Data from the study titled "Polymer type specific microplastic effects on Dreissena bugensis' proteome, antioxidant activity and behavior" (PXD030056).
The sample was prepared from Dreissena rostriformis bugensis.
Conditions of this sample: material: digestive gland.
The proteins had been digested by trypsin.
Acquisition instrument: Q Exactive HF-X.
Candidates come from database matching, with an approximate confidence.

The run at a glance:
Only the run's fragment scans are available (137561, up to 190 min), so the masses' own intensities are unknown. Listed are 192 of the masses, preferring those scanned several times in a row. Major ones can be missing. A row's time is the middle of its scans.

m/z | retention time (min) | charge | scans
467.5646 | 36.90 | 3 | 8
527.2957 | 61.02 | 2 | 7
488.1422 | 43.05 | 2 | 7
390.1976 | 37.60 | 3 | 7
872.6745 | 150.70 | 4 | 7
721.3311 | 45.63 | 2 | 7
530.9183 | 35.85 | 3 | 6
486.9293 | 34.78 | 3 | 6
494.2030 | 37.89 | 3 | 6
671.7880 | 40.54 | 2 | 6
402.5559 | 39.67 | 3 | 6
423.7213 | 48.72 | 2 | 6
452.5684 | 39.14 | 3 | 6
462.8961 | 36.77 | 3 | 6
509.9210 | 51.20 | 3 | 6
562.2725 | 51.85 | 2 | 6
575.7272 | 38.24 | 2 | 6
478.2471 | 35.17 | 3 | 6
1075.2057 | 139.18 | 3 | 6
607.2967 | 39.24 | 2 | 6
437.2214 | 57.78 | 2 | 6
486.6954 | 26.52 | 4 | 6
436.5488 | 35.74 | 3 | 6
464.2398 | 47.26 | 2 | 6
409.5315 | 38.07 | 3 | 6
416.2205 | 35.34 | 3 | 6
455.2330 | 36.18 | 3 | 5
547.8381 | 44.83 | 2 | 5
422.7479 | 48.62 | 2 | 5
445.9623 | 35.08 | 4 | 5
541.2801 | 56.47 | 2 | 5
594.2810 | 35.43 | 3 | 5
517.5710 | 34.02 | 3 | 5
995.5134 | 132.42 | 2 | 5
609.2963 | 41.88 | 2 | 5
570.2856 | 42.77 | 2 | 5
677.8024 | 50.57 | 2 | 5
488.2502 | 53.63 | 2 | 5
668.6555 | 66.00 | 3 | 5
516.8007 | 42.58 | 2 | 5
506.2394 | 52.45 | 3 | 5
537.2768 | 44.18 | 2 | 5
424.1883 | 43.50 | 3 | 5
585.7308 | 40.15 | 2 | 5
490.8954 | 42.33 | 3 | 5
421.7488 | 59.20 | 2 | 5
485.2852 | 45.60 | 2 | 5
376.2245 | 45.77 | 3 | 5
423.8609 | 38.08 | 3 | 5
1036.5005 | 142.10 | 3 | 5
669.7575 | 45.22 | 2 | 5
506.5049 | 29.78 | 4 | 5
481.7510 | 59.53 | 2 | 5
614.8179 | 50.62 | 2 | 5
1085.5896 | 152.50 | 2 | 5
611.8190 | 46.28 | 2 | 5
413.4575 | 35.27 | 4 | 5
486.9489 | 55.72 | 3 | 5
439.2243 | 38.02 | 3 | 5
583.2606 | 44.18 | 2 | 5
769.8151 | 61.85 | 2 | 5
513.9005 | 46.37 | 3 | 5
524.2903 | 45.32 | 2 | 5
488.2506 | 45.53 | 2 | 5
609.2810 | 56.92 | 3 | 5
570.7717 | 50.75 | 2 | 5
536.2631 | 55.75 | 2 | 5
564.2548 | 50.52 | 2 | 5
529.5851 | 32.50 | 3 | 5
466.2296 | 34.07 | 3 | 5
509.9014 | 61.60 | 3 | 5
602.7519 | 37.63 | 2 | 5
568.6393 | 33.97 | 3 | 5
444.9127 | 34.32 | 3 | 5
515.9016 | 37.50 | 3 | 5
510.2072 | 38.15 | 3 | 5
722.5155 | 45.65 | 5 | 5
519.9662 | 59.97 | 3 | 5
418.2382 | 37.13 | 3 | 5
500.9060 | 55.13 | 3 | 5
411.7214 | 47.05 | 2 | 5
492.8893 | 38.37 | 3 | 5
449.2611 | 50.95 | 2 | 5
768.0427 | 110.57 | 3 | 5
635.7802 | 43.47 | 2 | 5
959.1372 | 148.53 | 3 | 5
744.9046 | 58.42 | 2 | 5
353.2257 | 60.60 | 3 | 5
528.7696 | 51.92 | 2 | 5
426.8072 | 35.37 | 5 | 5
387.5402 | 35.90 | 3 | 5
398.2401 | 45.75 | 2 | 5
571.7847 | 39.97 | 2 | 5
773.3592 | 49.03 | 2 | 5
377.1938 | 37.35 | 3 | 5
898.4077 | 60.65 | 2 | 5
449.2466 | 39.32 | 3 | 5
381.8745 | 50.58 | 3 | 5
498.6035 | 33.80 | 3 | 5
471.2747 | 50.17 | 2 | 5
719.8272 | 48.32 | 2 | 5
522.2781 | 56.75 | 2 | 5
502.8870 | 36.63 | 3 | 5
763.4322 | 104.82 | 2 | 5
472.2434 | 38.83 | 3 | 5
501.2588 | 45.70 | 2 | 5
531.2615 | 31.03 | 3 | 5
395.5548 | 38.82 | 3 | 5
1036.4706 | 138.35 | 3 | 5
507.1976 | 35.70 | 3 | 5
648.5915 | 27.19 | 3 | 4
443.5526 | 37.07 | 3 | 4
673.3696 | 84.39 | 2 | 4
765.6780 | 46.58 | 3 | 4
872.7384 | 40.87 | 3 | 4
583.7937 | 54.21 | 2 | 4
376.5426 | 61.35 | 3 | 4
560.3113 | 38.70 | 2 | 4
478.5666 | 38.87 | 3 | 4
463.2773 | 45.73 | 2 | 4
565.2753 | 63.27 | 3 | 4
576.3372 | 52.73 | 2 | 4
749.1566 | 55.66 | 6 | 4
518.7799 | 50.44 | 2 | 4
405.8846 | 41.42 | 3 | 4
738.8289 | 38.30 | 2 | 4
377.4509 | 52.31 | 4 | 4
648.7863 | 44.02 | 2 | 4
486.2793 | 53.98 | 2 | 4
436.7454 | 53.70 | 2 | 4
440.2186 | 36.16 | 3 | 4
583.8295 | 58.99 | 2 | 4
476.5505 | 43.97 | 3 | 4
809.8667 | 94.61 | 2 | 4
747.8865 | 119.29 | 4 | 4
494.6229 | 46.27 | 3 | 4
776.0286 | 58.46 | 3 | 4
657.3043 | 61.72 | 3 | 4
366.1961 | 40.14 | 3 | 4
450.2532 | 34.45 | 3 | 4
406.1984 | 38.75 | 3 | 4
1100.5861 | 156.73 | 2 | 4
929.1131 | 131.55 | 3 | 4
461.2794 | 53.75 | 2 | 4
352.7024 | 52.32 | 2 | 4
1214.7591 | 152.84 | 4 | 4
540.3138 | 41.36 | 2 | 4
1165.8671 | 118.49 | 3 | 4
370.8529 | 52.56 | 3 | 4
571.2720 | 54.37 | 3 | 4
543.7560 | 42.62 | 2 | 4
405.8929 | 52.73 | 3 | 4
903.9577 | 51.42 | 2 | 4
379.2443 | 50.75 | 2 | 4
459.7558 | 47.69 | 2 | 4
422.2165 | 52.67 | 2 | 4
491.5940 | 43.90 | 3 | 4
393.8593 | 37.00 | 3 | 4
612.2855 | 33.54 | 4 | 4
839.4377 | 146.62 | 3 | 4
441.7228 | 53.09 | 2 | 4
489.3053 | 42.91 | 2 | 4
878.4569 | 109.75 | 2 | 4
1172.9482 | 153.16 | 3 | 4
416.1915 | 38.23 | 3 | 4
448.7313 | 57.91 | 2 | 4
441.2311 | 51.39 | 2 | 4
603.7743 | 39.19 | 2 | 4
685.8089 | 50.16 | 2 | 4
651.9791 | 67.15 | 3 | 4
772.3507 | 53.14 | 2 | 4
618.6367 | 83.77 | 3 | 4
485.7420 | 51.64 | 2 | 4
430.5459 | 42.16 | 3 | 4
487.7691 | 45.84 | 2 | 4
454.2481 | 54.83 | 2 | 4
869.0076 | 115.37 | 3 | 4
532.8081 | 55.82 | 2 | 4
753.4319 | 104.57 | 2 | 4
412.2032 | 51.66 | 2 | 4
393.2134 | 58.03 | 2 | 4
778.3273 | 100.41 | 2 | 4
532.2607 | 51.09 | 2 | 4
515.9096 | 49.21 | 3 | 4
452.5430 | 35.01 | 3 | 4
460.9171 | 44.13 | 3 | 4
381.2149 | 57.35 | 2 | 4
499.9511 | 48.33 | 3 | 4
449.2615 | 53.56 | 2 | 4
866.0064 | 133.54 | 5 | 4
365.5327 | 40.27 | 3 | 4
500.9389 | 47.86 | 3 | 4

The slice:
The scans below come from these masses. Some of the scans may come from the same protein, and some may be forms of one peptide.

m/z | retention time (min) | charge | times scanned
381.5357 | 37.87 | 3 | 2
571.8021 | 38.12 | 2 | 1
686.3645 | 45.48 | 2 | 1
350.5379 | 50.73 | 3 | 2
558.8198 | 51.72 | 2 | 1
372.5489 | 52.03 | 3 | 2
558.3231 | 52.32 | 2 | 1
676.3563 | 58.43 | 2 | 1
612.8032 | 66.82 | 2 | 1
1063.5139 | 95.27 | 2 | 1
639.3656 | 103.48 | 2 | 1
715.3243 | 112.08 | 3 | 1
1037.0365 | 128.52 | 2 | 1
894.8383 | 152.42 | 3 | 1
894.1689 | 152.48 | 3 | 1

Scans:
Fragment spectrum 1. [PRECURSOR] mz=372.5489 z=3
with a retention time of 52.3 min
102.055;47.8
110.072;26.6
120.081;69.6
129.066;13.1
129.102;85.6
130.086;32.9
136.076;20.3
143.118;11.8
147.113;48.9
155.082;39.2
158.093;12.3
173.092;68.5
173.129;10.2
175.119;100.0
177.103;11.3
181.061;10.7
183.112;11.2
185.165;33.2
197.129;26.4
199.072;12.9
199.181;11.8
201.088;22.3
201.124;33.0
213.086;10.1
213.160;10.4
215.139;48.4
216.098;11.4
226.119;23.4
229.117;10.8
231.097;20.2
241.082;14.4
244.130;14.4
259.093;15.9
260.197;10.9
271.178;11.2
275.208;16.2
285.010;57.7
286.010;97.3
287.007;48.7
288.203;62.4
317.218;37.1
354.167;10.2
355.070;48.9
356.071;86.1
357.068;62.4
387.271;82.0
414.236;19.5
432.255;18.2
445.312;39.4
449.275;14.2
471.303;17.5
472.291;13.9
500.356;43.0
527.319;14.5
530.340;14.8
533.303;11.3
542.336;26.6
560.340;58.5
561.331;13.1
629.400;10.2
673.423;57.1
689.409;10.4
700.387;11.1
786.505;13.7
Candidate: AEEILDKGLK
Confidence in the match: 0.99
What each peak is:
- y1-H2O+, 129.10
- a2+, 173.09
- y5+, 560.34
- y6+, 673.42
- y1+, 147.11
- imm. E, 102.06
- y4+, 445.31
- y3+, 317.22
- y1-NH3+, 130.09
- b2+, 201.09
- LDKG internal, 414.24
- y8-H2O++, 449.28
- y7+, 786.51
- y2+, 260.20

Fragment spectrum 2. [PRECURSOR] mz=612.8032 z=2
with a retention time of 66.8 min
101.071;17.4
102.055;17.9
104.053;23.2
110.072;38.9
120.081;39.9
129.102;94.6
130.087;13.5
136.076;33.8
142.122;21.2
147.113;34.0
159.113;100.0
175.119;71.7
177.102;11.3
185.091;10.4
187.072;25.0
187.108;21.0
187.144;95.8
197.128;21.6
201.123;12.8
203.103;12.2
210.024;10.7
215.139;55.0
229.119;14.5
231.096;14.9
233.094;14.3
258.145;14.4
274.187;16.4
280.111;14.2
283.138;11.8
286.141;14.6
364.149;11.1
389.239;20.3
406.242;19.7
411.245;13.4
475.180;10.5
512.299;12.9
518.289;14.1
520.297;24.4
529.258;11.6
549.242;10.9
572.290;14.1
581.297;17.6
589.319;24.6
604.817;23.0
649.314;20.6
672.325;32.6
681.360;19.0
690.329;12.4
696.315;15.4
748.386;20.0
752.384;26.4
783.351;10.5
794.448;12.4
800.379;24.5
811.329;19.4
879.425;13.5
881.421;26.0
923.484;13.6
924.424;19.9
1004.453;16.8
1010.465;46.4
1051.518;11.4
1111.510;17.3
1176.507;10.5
Candidate: TIMMVGETGTGK
Confidence in the match: 0.90
What each peak is:
- a2+, 187.14
- y1-H2O+, 129.10
- b2+, 215.14
- y10+, 1010.47
- y1+, 147.11
- imm. M, 104.05
- b2-H2O+, 197.13
- y2-NH3+, 187.11
- y7+, 649.31
- y8+, 748.39
- imm. E, 102.06
- VGE internal, 286.14
- y1-NH3+, 130.09
- y9+, 879.43

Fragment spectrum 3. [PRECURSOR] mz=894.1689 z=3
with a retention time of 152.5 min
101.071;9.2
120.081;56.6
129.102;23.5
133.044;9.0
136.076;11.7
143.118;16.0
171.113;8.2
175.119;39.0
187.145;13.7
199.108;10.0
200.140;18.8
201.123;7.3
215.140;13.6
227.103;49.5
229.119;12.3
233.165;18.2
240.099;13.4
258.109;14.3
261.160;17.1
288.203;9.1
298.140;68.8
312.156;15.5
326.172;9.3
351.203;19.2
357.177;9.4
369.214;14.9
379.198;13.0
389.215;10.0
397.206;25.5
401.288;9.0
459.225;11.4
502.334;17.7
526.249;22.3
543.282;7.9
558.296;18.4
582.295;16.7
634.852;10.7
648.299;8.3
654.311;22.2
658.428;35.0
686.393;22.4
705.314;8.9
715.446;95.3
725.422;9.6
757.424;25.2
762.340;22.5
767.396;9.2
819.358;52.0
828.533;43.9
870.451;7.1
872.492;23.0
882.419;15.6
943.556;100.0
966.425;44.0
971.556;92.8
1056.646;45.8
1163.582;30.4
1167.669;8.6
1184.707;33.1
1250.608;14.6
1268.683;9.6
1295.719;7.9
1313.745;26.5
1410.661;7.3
Candidate: TIAKPDVFVPEAVEQIDIGGVTLLR
Confidence in the match: 0.99
What each peak is:
- y9+, 943.56
- y7+, 715.45
- b9+, 971.56
- PEA internal, 298.14
- imm. F, 120.08
- PE internal, 227.10
- y10+, 1056.65
- y8+, 828.53
- y1+, 175.12
- y6+, 658.43
- y11+, 1184.71
- y12+, 1313.75
- VPEA internal, 397.21
- b8+, 872.49
- PEAVE internal, 526.25
- PEAVEQ internal, 654.31
- AK internal, 200.14
- PDVFV internal, 558.30
- y4+, 502.33
- AV-CO internal, 143.12
- PDV internal, 312.16
- EQ internal, 258.11
- a2+, 187.15
- b2+, 215.14
- EQ-H2O internal, 240.10
- VE internal, 229.12
- PDVF internal, 459.23
- b12++, 634.85
- PE-CO internal, 199.11
- b7+, 725.42
- b12+, 1268.68
- VEQ internal, 357.18
- VPE internal, 326.17
- imm. Q, 101.07
- y2+, 288.20
- y3+, 401.29
- y11-NH3+, 1167.67
- AV internal, 171.11
- y12-H2O+, 1295.72
- VT internal, 201.12

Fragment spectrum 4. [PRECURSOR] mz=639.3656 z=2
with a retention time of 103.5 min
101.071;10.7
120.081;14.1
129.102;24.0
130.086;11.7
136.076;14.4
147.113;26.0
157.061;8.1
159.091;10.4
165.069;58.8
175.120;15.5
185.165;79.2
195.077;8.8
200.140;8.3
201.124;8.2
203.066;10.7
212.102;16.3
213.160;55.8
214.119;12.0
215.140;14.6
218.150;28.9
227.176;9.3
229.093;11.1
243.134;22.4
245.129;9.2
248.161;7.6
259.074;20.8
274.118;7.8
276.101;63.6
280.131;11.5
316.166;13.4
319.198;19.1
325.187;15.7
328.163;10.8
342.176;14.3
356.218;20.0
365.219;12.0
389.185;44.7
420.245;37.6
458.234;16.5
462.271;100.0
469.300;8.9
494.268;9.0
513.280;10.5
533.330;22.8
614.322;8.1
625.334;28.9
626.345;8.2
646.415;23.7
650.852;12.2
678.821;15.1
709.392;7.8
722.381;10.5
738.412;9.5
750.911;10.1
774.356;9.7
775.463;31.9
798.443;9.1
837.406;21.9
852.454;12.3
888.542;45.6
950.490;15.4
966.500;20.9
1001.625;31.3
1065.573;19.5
Candidate: IVVNNLYPFAK
Confidence in the match: 0.99
What each peak is:
- y4+, 462.27
- a2+, 185.17
- b2+, 213.16
- y2+, 218.15
- y5+, 625.33
- y1+, 147.11
- y1-H2O+, 129.10
- y8+, 966.50
- y9+, 1065.57
- imm. Y, 136.08
- NNL internal, 342.18
- imm. F, 120.08
- PFA internal, 316.17
- y7+, 852.45
- y3+, 365.22
- y1-NH3+, 130.09
- VNN internal, 328.16
- y6+, 738.41
- b7-H2O+, 798.44
- y2-H2O+, 200.14
- y2-NH3+, 201.12

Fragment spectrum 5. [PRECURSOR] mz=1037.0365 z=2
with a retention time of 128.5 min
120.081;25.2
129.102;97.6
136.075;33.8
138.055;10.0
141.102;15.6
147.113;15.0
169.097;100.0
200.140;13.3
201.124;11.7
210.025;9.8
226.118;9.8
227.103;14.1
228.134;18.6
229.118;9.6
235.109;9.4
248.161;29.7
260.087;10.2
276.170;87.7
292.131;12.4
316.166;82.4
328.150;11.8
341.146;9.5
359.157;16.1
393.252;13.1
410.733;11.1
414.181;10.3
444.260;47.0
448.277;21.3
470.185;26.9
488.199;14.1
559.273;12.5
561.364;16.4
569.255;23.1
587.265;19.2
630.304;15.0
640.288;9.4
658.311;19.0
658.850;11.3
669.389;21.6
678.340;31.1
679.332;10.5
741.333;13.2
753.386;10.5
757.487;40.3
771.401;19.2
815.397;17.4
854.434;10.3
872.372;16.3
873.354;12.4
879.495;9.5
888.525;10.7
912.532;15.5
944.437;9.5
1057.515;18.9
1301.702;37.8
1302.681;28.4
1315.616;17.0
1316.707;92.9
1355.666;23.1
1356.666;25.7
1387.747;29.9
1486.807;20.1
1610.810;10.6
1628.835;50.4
Candidate: EVSDGVVAPGYSPEALEILK
Confidence in the match: 0.90
What each peak is:
- y1-H2O+, 129.10
- y12+, 1316.71
- imm. Y, 136.08
- y13+, 1387.75
- b5-H2O+, 470.19
- b6-H2O+, 569.26
- y14+, 1486.81
- b6+, 587.27
- VSDG internal, 359.16
- y8+, 912.53
- y1+, 147.11
- b5+, 488.20
- a6+, 559.27
- a2+, 201.12
- y12++, 658.85
- b9+, 854.43
- SDG internal, 260.09
- APG internal, 226.12
- b2+, 229.12

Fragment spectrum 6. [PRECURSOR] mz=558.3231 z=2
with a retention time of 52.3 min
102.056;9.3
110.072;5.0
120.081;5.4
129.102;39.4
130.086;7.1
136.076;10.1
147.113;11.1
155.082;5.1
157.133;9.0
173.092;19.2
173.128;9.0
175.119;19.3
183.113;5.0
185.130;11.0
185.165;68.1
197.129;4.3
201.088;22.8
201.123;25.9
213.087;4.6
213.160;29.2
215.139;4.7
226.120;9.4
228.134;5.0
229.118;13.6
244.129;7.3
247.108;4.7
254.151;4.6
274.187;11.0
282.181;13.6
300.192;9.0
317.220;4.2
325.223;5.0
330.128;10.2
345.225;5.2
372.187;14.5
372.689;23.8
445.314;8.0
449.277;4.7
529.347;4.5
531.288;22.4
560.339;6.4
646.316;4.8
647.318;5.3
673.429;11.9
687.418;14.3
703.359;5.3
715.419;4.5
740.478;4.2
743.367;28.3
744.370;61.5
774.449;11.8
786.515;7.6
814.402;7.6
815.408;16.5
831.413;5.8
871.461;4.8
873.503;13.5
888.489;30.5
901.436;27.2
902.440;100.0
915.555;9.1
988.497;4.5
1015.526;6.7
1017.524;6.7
Same neutral mass as scan 1, at another charge and at about the same time. The peaks in common include scan 1's b2+, y1+, y3+, y4+, y5+, y6+ and y7+.
Candidate: AEEILDKGLK
Confidence in the match: 0.90
What each peak is:
- y1-H2O+, 129.10
- b2+, 201.09
- a2+, 173.09
- y6+, 673.43
- y1+, 147.11
- b3+, 330.13
- imm. E, 102.06
- y8+, 915.56
- y3-NH3+, 300.19
- y4+, 445.31
- y7+, 786.52
- y1-NH3+, 130.09
- y5+, 560.34
- y8-H2O++, 449.28
- y3+, 317.22
Further peaks fit a co-eluting peptide: VLSAPDQEVR (2+), giving y1+ 175.12, b2+ 213.16, y2+ 274.19, y4+ 531.29, y5+ 646.32, y6+ 743.37, y8+ 901.44

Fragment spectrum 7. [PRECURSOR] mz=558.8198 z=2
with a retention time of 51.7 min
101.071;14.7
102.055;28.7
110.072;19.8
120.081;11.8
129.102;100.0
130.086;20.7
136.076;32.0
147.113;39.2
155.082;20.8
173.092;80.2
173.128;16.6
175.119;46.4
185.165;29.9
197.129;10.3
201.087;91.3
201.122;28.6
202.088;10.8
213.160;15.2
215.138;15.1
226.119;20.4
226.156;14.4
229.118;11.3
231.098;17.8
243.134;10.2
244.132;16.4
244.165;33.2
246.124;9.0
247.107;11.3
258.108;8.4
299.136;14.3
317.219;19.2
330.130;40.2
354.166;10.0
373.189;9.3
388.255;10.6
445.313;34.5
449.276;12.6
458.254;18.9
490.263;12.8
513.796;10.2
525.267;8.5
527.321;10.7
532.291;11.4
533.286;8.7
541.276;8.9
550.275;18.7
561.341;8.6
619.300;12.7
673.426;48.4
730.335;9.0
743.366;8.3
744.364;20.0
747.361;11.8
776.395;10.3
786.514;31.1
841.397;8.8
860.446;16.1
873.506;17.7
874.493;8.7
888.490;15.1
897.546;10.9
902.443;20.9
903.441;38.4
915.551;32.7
Candidate: AEEILDKGLK with an M+1 precursor
Confidence in the match: 0.99
What each peak is:
- y1-H2O+, 129.10
- b2+, 201.09
- a2+, 173.09
- y6+, 673.43
- b3+, 330.13
- y1+, 147.11
- y4+, 445.31
- y8+, 915.55
- y7+, 786.51
- imm. E, 102.06
- y1-NH3+, 130.09
- y3+, 317.22
- y8-H2O++, 449.28
- y8-H2O+, 897.55
- y9-H2O++, 513.80

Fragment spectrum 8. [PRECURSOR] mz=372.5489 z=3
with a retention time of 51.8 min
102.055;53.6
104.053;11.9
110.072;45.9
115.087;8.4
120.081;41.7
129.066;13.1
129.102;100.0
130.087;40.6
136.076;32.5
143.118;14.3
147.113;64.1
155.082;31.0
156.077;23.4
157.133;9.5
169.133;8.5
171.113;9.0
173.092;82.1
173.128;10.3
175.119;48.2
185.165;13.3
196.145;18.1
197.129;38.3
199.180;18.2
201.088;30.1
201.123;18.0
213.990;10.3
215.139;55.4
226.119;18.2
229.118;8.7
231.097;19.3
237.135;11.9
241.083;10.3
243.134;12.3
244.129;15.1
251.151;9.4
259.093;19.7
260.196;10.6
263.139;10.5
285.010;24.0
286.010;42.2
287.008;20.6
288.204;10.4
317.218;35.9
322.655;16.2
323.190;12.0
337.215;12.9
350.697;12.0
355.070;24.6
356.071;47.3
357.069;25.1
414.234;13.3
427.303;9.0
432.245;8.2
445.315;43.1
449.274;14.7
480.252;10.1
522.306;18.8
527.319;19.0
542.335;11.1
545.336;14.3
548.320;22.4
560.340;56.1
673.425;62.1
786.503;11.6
The same precursor as scan 1 and at about the same time. Shared peaks include scan 1's b2+, y1+, y2+, y3+, y4+, y5+, y6+ and y7+.
Candidate: AEEILDKGLK
Confidence in the match: 0.99
What each peak is:
- y1-H2O+, 129.10
- a2+, 173.09
- y1+, 147.11
- y6+, 673.43
- y5+, 560.34
- imm. E, 102.06
- y4+, 445.32
- y1-NH3+, 130.09
- y3+, 317.22
- b2+, 201.09
- y8-H2O++, 449.27
- LDKG internal, 414.23
- y6++, 337.22
- y7+, 786.50
- y5-H2O+, 542.34
- y2+, 260.20
- y4-H2O+, 427.30

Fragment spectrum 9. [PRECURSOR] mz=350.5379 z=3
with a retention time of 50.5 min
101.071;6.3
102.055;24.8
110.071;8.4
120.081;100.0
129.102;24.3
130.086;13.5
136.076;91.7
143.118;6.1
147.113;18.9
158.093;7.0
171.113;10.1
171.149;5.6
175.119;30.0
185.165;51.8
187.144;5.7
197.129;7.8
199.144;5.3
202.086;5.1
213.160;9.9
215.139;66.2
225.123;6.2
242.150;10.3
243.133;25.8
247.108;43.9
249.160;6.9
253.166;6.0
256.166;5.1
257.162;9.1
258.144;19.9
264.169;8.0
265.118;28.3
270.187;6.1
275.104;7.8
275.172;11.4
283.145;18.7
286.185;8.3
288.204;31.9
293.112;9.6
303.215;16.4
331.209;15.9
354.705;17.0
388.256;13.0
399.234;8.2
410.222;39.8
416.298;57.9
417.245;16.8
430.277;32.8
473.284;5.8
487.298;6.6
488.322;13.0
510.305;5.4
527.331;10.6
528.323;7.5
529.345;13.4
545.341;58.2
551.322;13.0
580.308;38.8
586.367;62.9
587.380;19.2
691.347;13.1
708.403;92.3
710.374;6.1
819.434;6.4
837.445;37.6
Candidate: VLEYELRK
Confidence in the match: 0.99
What each peak is:
- y5+, 708.40
- imm. Y, 136.08
- y4+, 545.34
- y3+, 416.30
- a2+, 185.17
- y6-H2O++, 410.22
- y6+, 837.45
- imm. E, 102.06
- y1-H2O+, 129.10
- y1+, 147.11
- y5++, 354.71
- y2+, 303.22
- y1-NH3+, 130.09
- y4-H2O+, 527.33
- b2+, 213.16
- y2-NH3+, 286.19
- ELR internal, 399.23
- y4-H2O++, 264.17
- y6-H2O+, 819.43

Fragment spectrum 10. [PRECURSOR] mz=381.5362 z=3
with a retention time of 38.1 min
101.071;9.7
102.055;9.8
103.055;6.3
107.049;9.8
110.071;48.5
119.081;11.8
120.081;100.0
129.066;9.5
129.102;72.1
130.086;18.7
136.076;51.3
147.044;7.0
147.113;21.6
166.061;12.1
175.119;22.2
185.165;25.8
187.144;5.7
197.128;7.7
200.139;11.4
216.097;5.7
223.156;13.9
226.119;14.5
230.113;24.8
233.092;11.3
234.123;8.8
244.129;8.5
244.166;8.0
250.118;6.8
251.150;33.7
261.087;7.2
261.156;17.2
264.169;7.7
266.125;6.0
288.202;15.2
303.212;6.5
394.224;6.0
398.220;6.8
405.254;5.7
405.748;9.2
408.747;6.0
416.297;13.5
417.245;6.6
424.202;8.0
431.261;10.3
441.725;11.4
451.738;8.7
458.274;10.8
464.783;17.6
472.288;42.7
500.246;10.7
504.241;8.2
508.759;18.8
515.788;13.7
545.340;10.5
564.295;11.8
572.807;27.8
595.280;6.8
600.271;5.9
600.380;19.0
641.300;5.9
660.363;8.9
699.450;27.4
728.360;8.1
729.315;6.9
Candidate: FLHQGEGLNK
Confidence in the match: 0.99
What each peak is:
- imm. F, 120.08
- y1-H2O+, 129.10
- imm. H, 110.07
- y1+, 147.11
- y1-NH3+, 130.09
- b2+, 261.16
- b8++, 441.73
- y4+, 431.26
- imm. E, 102.06
- imm. Q, 101.07
- y2-NH3+, 244.13
- y7-NH3+, 728.36
- b3+, 398.22

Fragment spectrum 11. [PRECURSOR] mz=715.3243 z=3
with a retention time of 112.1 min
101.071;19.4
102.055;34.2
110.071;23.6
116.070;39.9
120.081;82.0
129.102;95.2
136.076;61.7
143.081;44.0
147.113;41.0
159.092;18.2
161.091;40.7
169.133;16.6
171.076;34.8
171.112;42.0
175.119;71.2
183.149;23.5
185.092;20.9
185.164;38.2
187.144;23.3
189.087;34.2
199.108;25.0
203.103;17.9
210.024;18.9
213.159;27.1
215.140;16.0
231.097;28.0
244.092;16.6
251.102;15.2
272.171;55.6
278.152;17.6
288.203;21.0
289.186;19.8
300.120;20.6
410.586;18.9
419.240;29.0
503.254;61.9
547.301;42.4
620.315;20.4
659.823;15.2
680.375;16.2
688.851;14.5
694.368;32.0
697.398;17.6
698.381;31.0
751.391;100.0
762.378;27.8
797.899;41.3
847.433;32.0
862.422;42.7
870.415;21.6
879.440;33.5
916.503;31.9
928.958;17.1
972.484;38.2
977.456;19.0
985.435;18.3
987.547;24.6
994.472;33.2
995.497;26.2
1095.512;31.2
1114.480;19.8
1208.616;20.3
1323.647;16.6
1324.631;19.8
Candidate: not identified

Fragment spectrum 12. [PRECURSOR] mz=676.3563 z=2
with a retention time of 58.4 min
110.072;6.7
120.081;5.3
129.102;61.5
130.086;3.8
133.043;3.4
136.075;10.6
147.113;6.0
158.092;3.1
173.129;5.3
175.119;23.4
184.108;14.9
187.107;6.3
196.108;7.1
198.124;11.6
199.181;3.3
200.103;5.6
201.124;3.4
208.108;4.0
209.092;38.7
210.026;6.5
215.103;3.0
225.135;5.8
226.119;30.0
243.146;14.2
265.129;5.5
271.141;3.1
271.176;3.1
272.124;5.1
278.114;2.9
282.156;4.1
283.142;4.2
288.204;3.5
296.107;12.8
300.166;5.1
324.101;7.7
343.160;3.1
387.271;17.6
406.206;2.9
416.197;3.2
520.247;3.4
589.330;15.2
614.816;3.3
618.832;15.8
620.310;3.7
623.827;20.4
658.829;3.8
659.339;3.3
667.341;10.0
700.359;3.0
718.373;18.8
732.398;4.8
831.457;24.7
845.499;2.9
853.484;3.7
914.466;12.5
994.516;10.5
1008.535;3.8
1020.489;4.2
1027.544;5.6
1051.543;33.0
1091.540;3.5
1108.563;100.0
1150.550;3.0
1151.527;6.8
Candidate: KNGGYC(cam)VLQRR with an M+1 precursor
Confidence in the match: 0.98
What each peak is:
- y9+, 1108.56
- y8+, 1051.54
- b2-NH3+, 226.12
- y6+, 831.46
- y1+, 175.12
- b2+, 243.15
- YC(cam)-CO internal, 296.11
- imm. Y, 136.08
- y7+, 994.52
- p-NH3++, 667.34
- YC(cam) internal, 324.10
- b2-H2O+, 225.14
- b3+, 300.17
- b3-NH3+, 283.14
- b9+, 1020.49
- b3-H2O+, 282.16
- y9-NH3+, 1091.54
- imm. C(cam), 133.04
- b5+, 520.25
- y1-NH3+, 158.09
- GGY internal, 278.11

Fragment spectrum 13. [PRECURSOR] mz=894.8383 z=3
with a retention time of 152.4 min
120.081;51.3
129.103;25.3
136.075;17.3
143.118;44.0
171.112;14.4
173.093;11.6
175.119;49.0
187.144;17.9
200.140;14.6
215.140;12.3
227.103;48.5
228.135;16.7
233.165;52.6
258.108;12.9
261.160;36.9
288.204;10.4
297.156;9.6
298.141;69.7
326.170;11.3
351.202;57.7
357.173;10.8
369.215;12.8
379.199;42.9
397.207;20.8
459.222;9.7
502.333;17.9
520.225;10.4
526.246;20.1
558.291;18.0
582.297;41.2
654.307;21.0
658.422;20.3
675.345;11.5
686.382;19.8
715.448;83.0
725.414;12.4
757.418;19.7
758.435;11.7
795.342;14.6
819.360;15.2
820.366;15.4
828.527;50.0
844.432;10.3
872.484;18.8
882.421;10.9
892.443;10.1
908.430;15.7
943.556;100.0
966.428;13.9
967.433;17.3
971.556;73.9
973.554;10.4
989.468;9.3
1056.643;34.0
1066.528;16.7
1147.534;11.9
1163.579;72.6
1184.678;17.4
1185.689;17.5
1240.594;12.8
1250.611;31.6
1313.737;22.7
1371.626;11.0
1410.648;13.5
Candidate: TIAKPDVFVPEAVEQIDIGGVTLLR with an M+2 precursor
Confidence in the match: 0.99
What each peak is:
- y9+, 943.56
- y7+, 715.45
- b9+, 971.56
- PEA internal, 298.14
- imm. F, 120.08
- y8+, 828.53
- y1+, 175.12
- y10+, 1056.64
- y12+, 1313.74
- PEAVEQ internal, 654.31
- VPEA internal, 397.21
- y6+, 658.42
- PEAVE internal, 526.25
- b8+, 872.48
- PDVFV internal, 558.29
- y4+, 502.33
- a2+, 187.14
- IGG internal, 228.14
- b7+, 725.41
- b2+, 215.14
- VPE internal, 326.17
- VEQ internal, 357.17
- y2+, 288.20
- PDVF internal, 459.22

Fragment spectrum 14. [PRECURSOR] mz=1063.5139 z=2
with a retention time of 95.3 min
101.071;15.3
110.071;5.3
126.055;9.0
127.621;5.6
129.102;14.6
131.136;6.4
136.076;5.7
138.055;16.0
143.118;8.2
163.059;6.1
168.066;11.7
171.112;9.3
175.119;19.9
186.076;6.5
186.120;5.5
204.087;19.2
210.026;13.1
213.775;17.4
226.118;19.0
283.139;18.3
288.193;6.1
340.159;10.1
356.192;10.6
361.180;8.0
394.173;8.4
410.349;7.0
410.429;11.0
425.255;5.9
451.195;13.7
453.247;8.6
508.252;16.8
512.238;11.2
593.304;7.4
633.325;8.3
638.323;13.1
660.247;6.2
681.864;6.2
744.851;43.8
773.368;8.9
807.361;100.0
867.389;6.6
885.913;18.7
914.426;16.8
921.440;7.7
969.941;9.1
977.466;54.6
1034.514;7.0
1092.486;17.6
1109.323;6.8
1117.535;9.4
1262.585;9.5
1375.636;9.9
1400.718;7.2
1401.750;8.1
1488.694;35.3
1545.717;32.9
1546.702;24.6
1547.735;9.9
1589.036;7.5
Candidate: GLQGPQGP(ox)P(ox)GLDGLP(ox)GEFGER
Confidence in the match: 0.75
What each peak is:
- y7+, 807.36
- y9+, 977.47
- y14++, 744.85
- y14+, 1488.69
- y15+, 1545.72
- y1+, 175.12
- PQ internal, 226.12
- y17++, 885.91
- QGP internal, 283.14
- y10+, 1092.49
- y4+, 508.25
- y18++, 914.43
- imm. Q, 101.07
- b7+, 638.32
- b4+, 356.19
- GPQG internal, 340.16
- y13+, 1375.64
- y12+, 1262.59
- b2+, 171.11
- y19-NH3++, 969.94
- y15++, 773.37
- b5+, 453.25
- a2+, 143.12
- y3+, 361.18
- b10+, 921.44
- b11+, 1034.51

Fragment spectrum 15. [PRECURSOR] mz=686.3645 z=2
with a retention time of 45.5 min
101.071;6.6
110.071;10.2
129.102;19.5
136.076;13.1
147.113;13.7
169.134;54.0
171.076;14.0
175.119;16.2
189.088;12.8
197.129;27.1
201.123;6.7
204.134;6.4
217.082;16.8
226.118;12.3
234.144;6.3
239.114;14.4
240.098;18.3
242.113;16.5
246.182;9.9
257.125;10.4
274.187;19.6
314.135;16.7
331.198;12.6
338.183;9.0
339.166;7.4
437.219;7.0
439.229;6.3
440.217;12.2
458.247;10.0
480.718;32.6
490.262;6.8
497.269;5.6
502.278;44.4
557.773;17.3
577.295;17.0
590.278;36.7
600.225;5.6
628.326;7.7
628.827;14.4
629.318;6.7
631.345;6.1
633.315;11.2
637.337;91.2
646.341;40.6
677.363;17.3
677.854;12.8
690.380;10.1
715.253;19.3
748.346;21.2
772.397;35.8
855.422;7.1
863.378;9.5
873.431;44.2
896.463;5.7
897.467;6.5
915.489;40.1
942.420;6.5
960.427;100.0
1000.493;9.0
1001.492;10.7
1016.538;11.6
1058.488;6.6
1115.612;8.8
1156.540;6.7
Candidate: QQVNDKLANDVK
Confidence in the match: 0.85
What each peak is:
- y1-H2O+, 129.10
- b2-NH3+, 240.10
- p-H2O++, 677.36
- b2-H2O+, 239.11
- y1+, 147.11
- p-NH3++, 677.85
- y9+, 1016.54
- b2+, 257.13
- y2+, 246.18
- b3-H2O+, 338.18
- y10+, 1115.61
- b3-NH3+, 339.17
- a1+, 101.07

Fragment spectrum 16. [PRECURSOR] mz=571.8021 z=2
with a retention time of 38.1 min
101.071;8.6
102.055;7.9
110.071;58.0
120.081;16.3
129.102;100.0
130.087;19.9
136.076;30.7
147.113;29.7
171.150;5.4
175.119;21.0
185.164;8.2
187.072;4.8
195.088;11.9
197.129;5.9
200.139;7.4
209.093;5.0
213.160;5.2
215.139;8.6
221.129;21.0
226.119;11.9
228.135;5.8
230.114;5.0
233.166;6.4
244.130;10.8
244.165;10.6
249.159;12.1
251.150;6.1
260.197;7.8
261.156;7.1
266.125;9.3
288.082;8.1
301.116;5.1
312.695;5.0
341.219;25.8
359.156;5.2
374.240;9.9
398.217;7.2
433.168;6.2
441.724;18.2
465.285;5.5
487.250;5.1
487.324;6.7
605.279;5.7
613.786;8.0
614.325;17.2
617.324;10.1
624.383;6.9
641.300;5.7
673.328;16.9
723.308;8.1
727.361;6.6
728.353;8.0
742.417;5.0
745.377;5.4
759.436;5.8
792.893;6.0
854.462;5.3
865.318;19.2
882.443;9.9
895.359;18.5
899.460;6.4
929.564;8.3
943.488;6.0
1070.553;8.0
The same neutral mass as scan 10, in a different charge state and at about the same time. The peaks in common include scan 10's b2+, b3+, b8++ and y1+.
Candidate: FLHQGEGLNK
Confidence in the match: 0.99
What each peak is:
- y1-H2O+, 129.10
- imm. H, 110.07
- y1+, 147.11
- y1-NH3+, 130.09
- b8++, 441.72
- imm. F, 120.08
- y2-NH3+, 244.13
- y6+, 617.32
- y3+, 374.24
- b8+, 882.44
- imm. Q, 101.07
- y7-NH3+, 728.35
- imm. E, 102.06
- b3+, 398.22
- b2+, 261.16
- y7-H2O+, 727.36
- a2+, 233.17
- y7+, 745.38

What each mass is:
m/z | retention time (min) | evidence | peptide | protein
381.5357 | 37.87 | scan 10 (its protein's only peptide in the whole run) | FLHQGEGLNK | Cytohesin-1 (A0A9D4RKV2) (rests on one peptide)
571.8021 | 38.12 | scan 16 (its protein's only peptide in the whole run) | FLHQGEGLNK | Cytohesin-1 (A0A9D4RKV2) (rests on one peptide)
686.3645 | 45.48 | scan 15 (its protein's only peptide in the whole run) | QQVNDKLANDVK | Uncharacterized protein (A0A9D4F7L3) (rests on one peptide)
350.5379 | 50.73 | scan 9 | VLEYELRK | Large ribosomal subunit protein uL5 (A0A9D3Z382)
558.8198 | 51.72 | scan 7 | AEEILDKGLK with an M+1 precursor | Large ribosomal subunit protein uL5 (A0A9D3Z382)
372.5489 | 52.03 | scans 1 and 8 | AEEILDKGLK | Large ribosomal subunit protein uL5 (A0A9D3Z382)
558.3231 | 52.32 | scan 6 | AEEILDKGLK | Large ribosomal subunit protein uL5 (A0A9D3Z382)
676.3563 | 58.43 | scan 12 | KNGGYC(cam)VLQRR with an M+1 precursor | Bifunctional purine biosynthesis protein ATIC (A0A9D4BQ13)
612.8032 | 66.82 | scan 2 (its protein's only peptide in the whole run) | TIMMVGETGTGK | Fibronectin type-III domain-containing protein (A0A9D4E610) (rests on one peptide)
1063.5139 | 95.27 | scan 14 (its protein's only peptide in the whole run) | GLQGPQGP(ox)P(ox)GLDGLP(ox)GEFGER (uncertain) | Uncharacterized protein (A0A9D4G098), if the peptide is right (rests on one peptide)
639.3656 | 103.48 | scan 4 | IVVNNLYPFAK | Bifunctional purine biosynthesis protein ATIC (A0A9D4BQ13)
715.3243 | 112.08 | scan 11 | unknown | -
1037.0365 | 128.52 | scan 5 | EVSDGVVAPGYSPEALEILK | Bifunctional purine biosynthesis protein ATIC (A0A9D4BQ13)
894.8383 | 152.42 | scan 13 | TIAKPDVFVPEAVEQIDIGGVTLLR with an M+2 precursor | Bifunctional purine biosynthesis protein ATIC (A0A9D4BQ13)
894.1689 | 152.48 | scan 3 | TIAKPDVFVPEAVEQIDIGGVTLLR | Bifunctional purine biosynthesis protein ATIC (A0A9D4BQ13)

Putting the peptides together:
- Scans 1, 6, 7, 8 and 9: 2 peptides of Large ribosomal subunit protein uL5 (DPMN_069290, A0A9D3Z382, Dreissena polymorpha). These scans cover residues 26-43 of its 125 residues.
- Scans 3, 4, 5, 12 and 13: 4 peptides of Bifunctional purine biosynthesis protein ATIC (DPMN_079400, A0A9D4BQ13, Dreissena polymorpha). These scans cover residues 99-134, 337-356 and 359-369 of its 378 residues.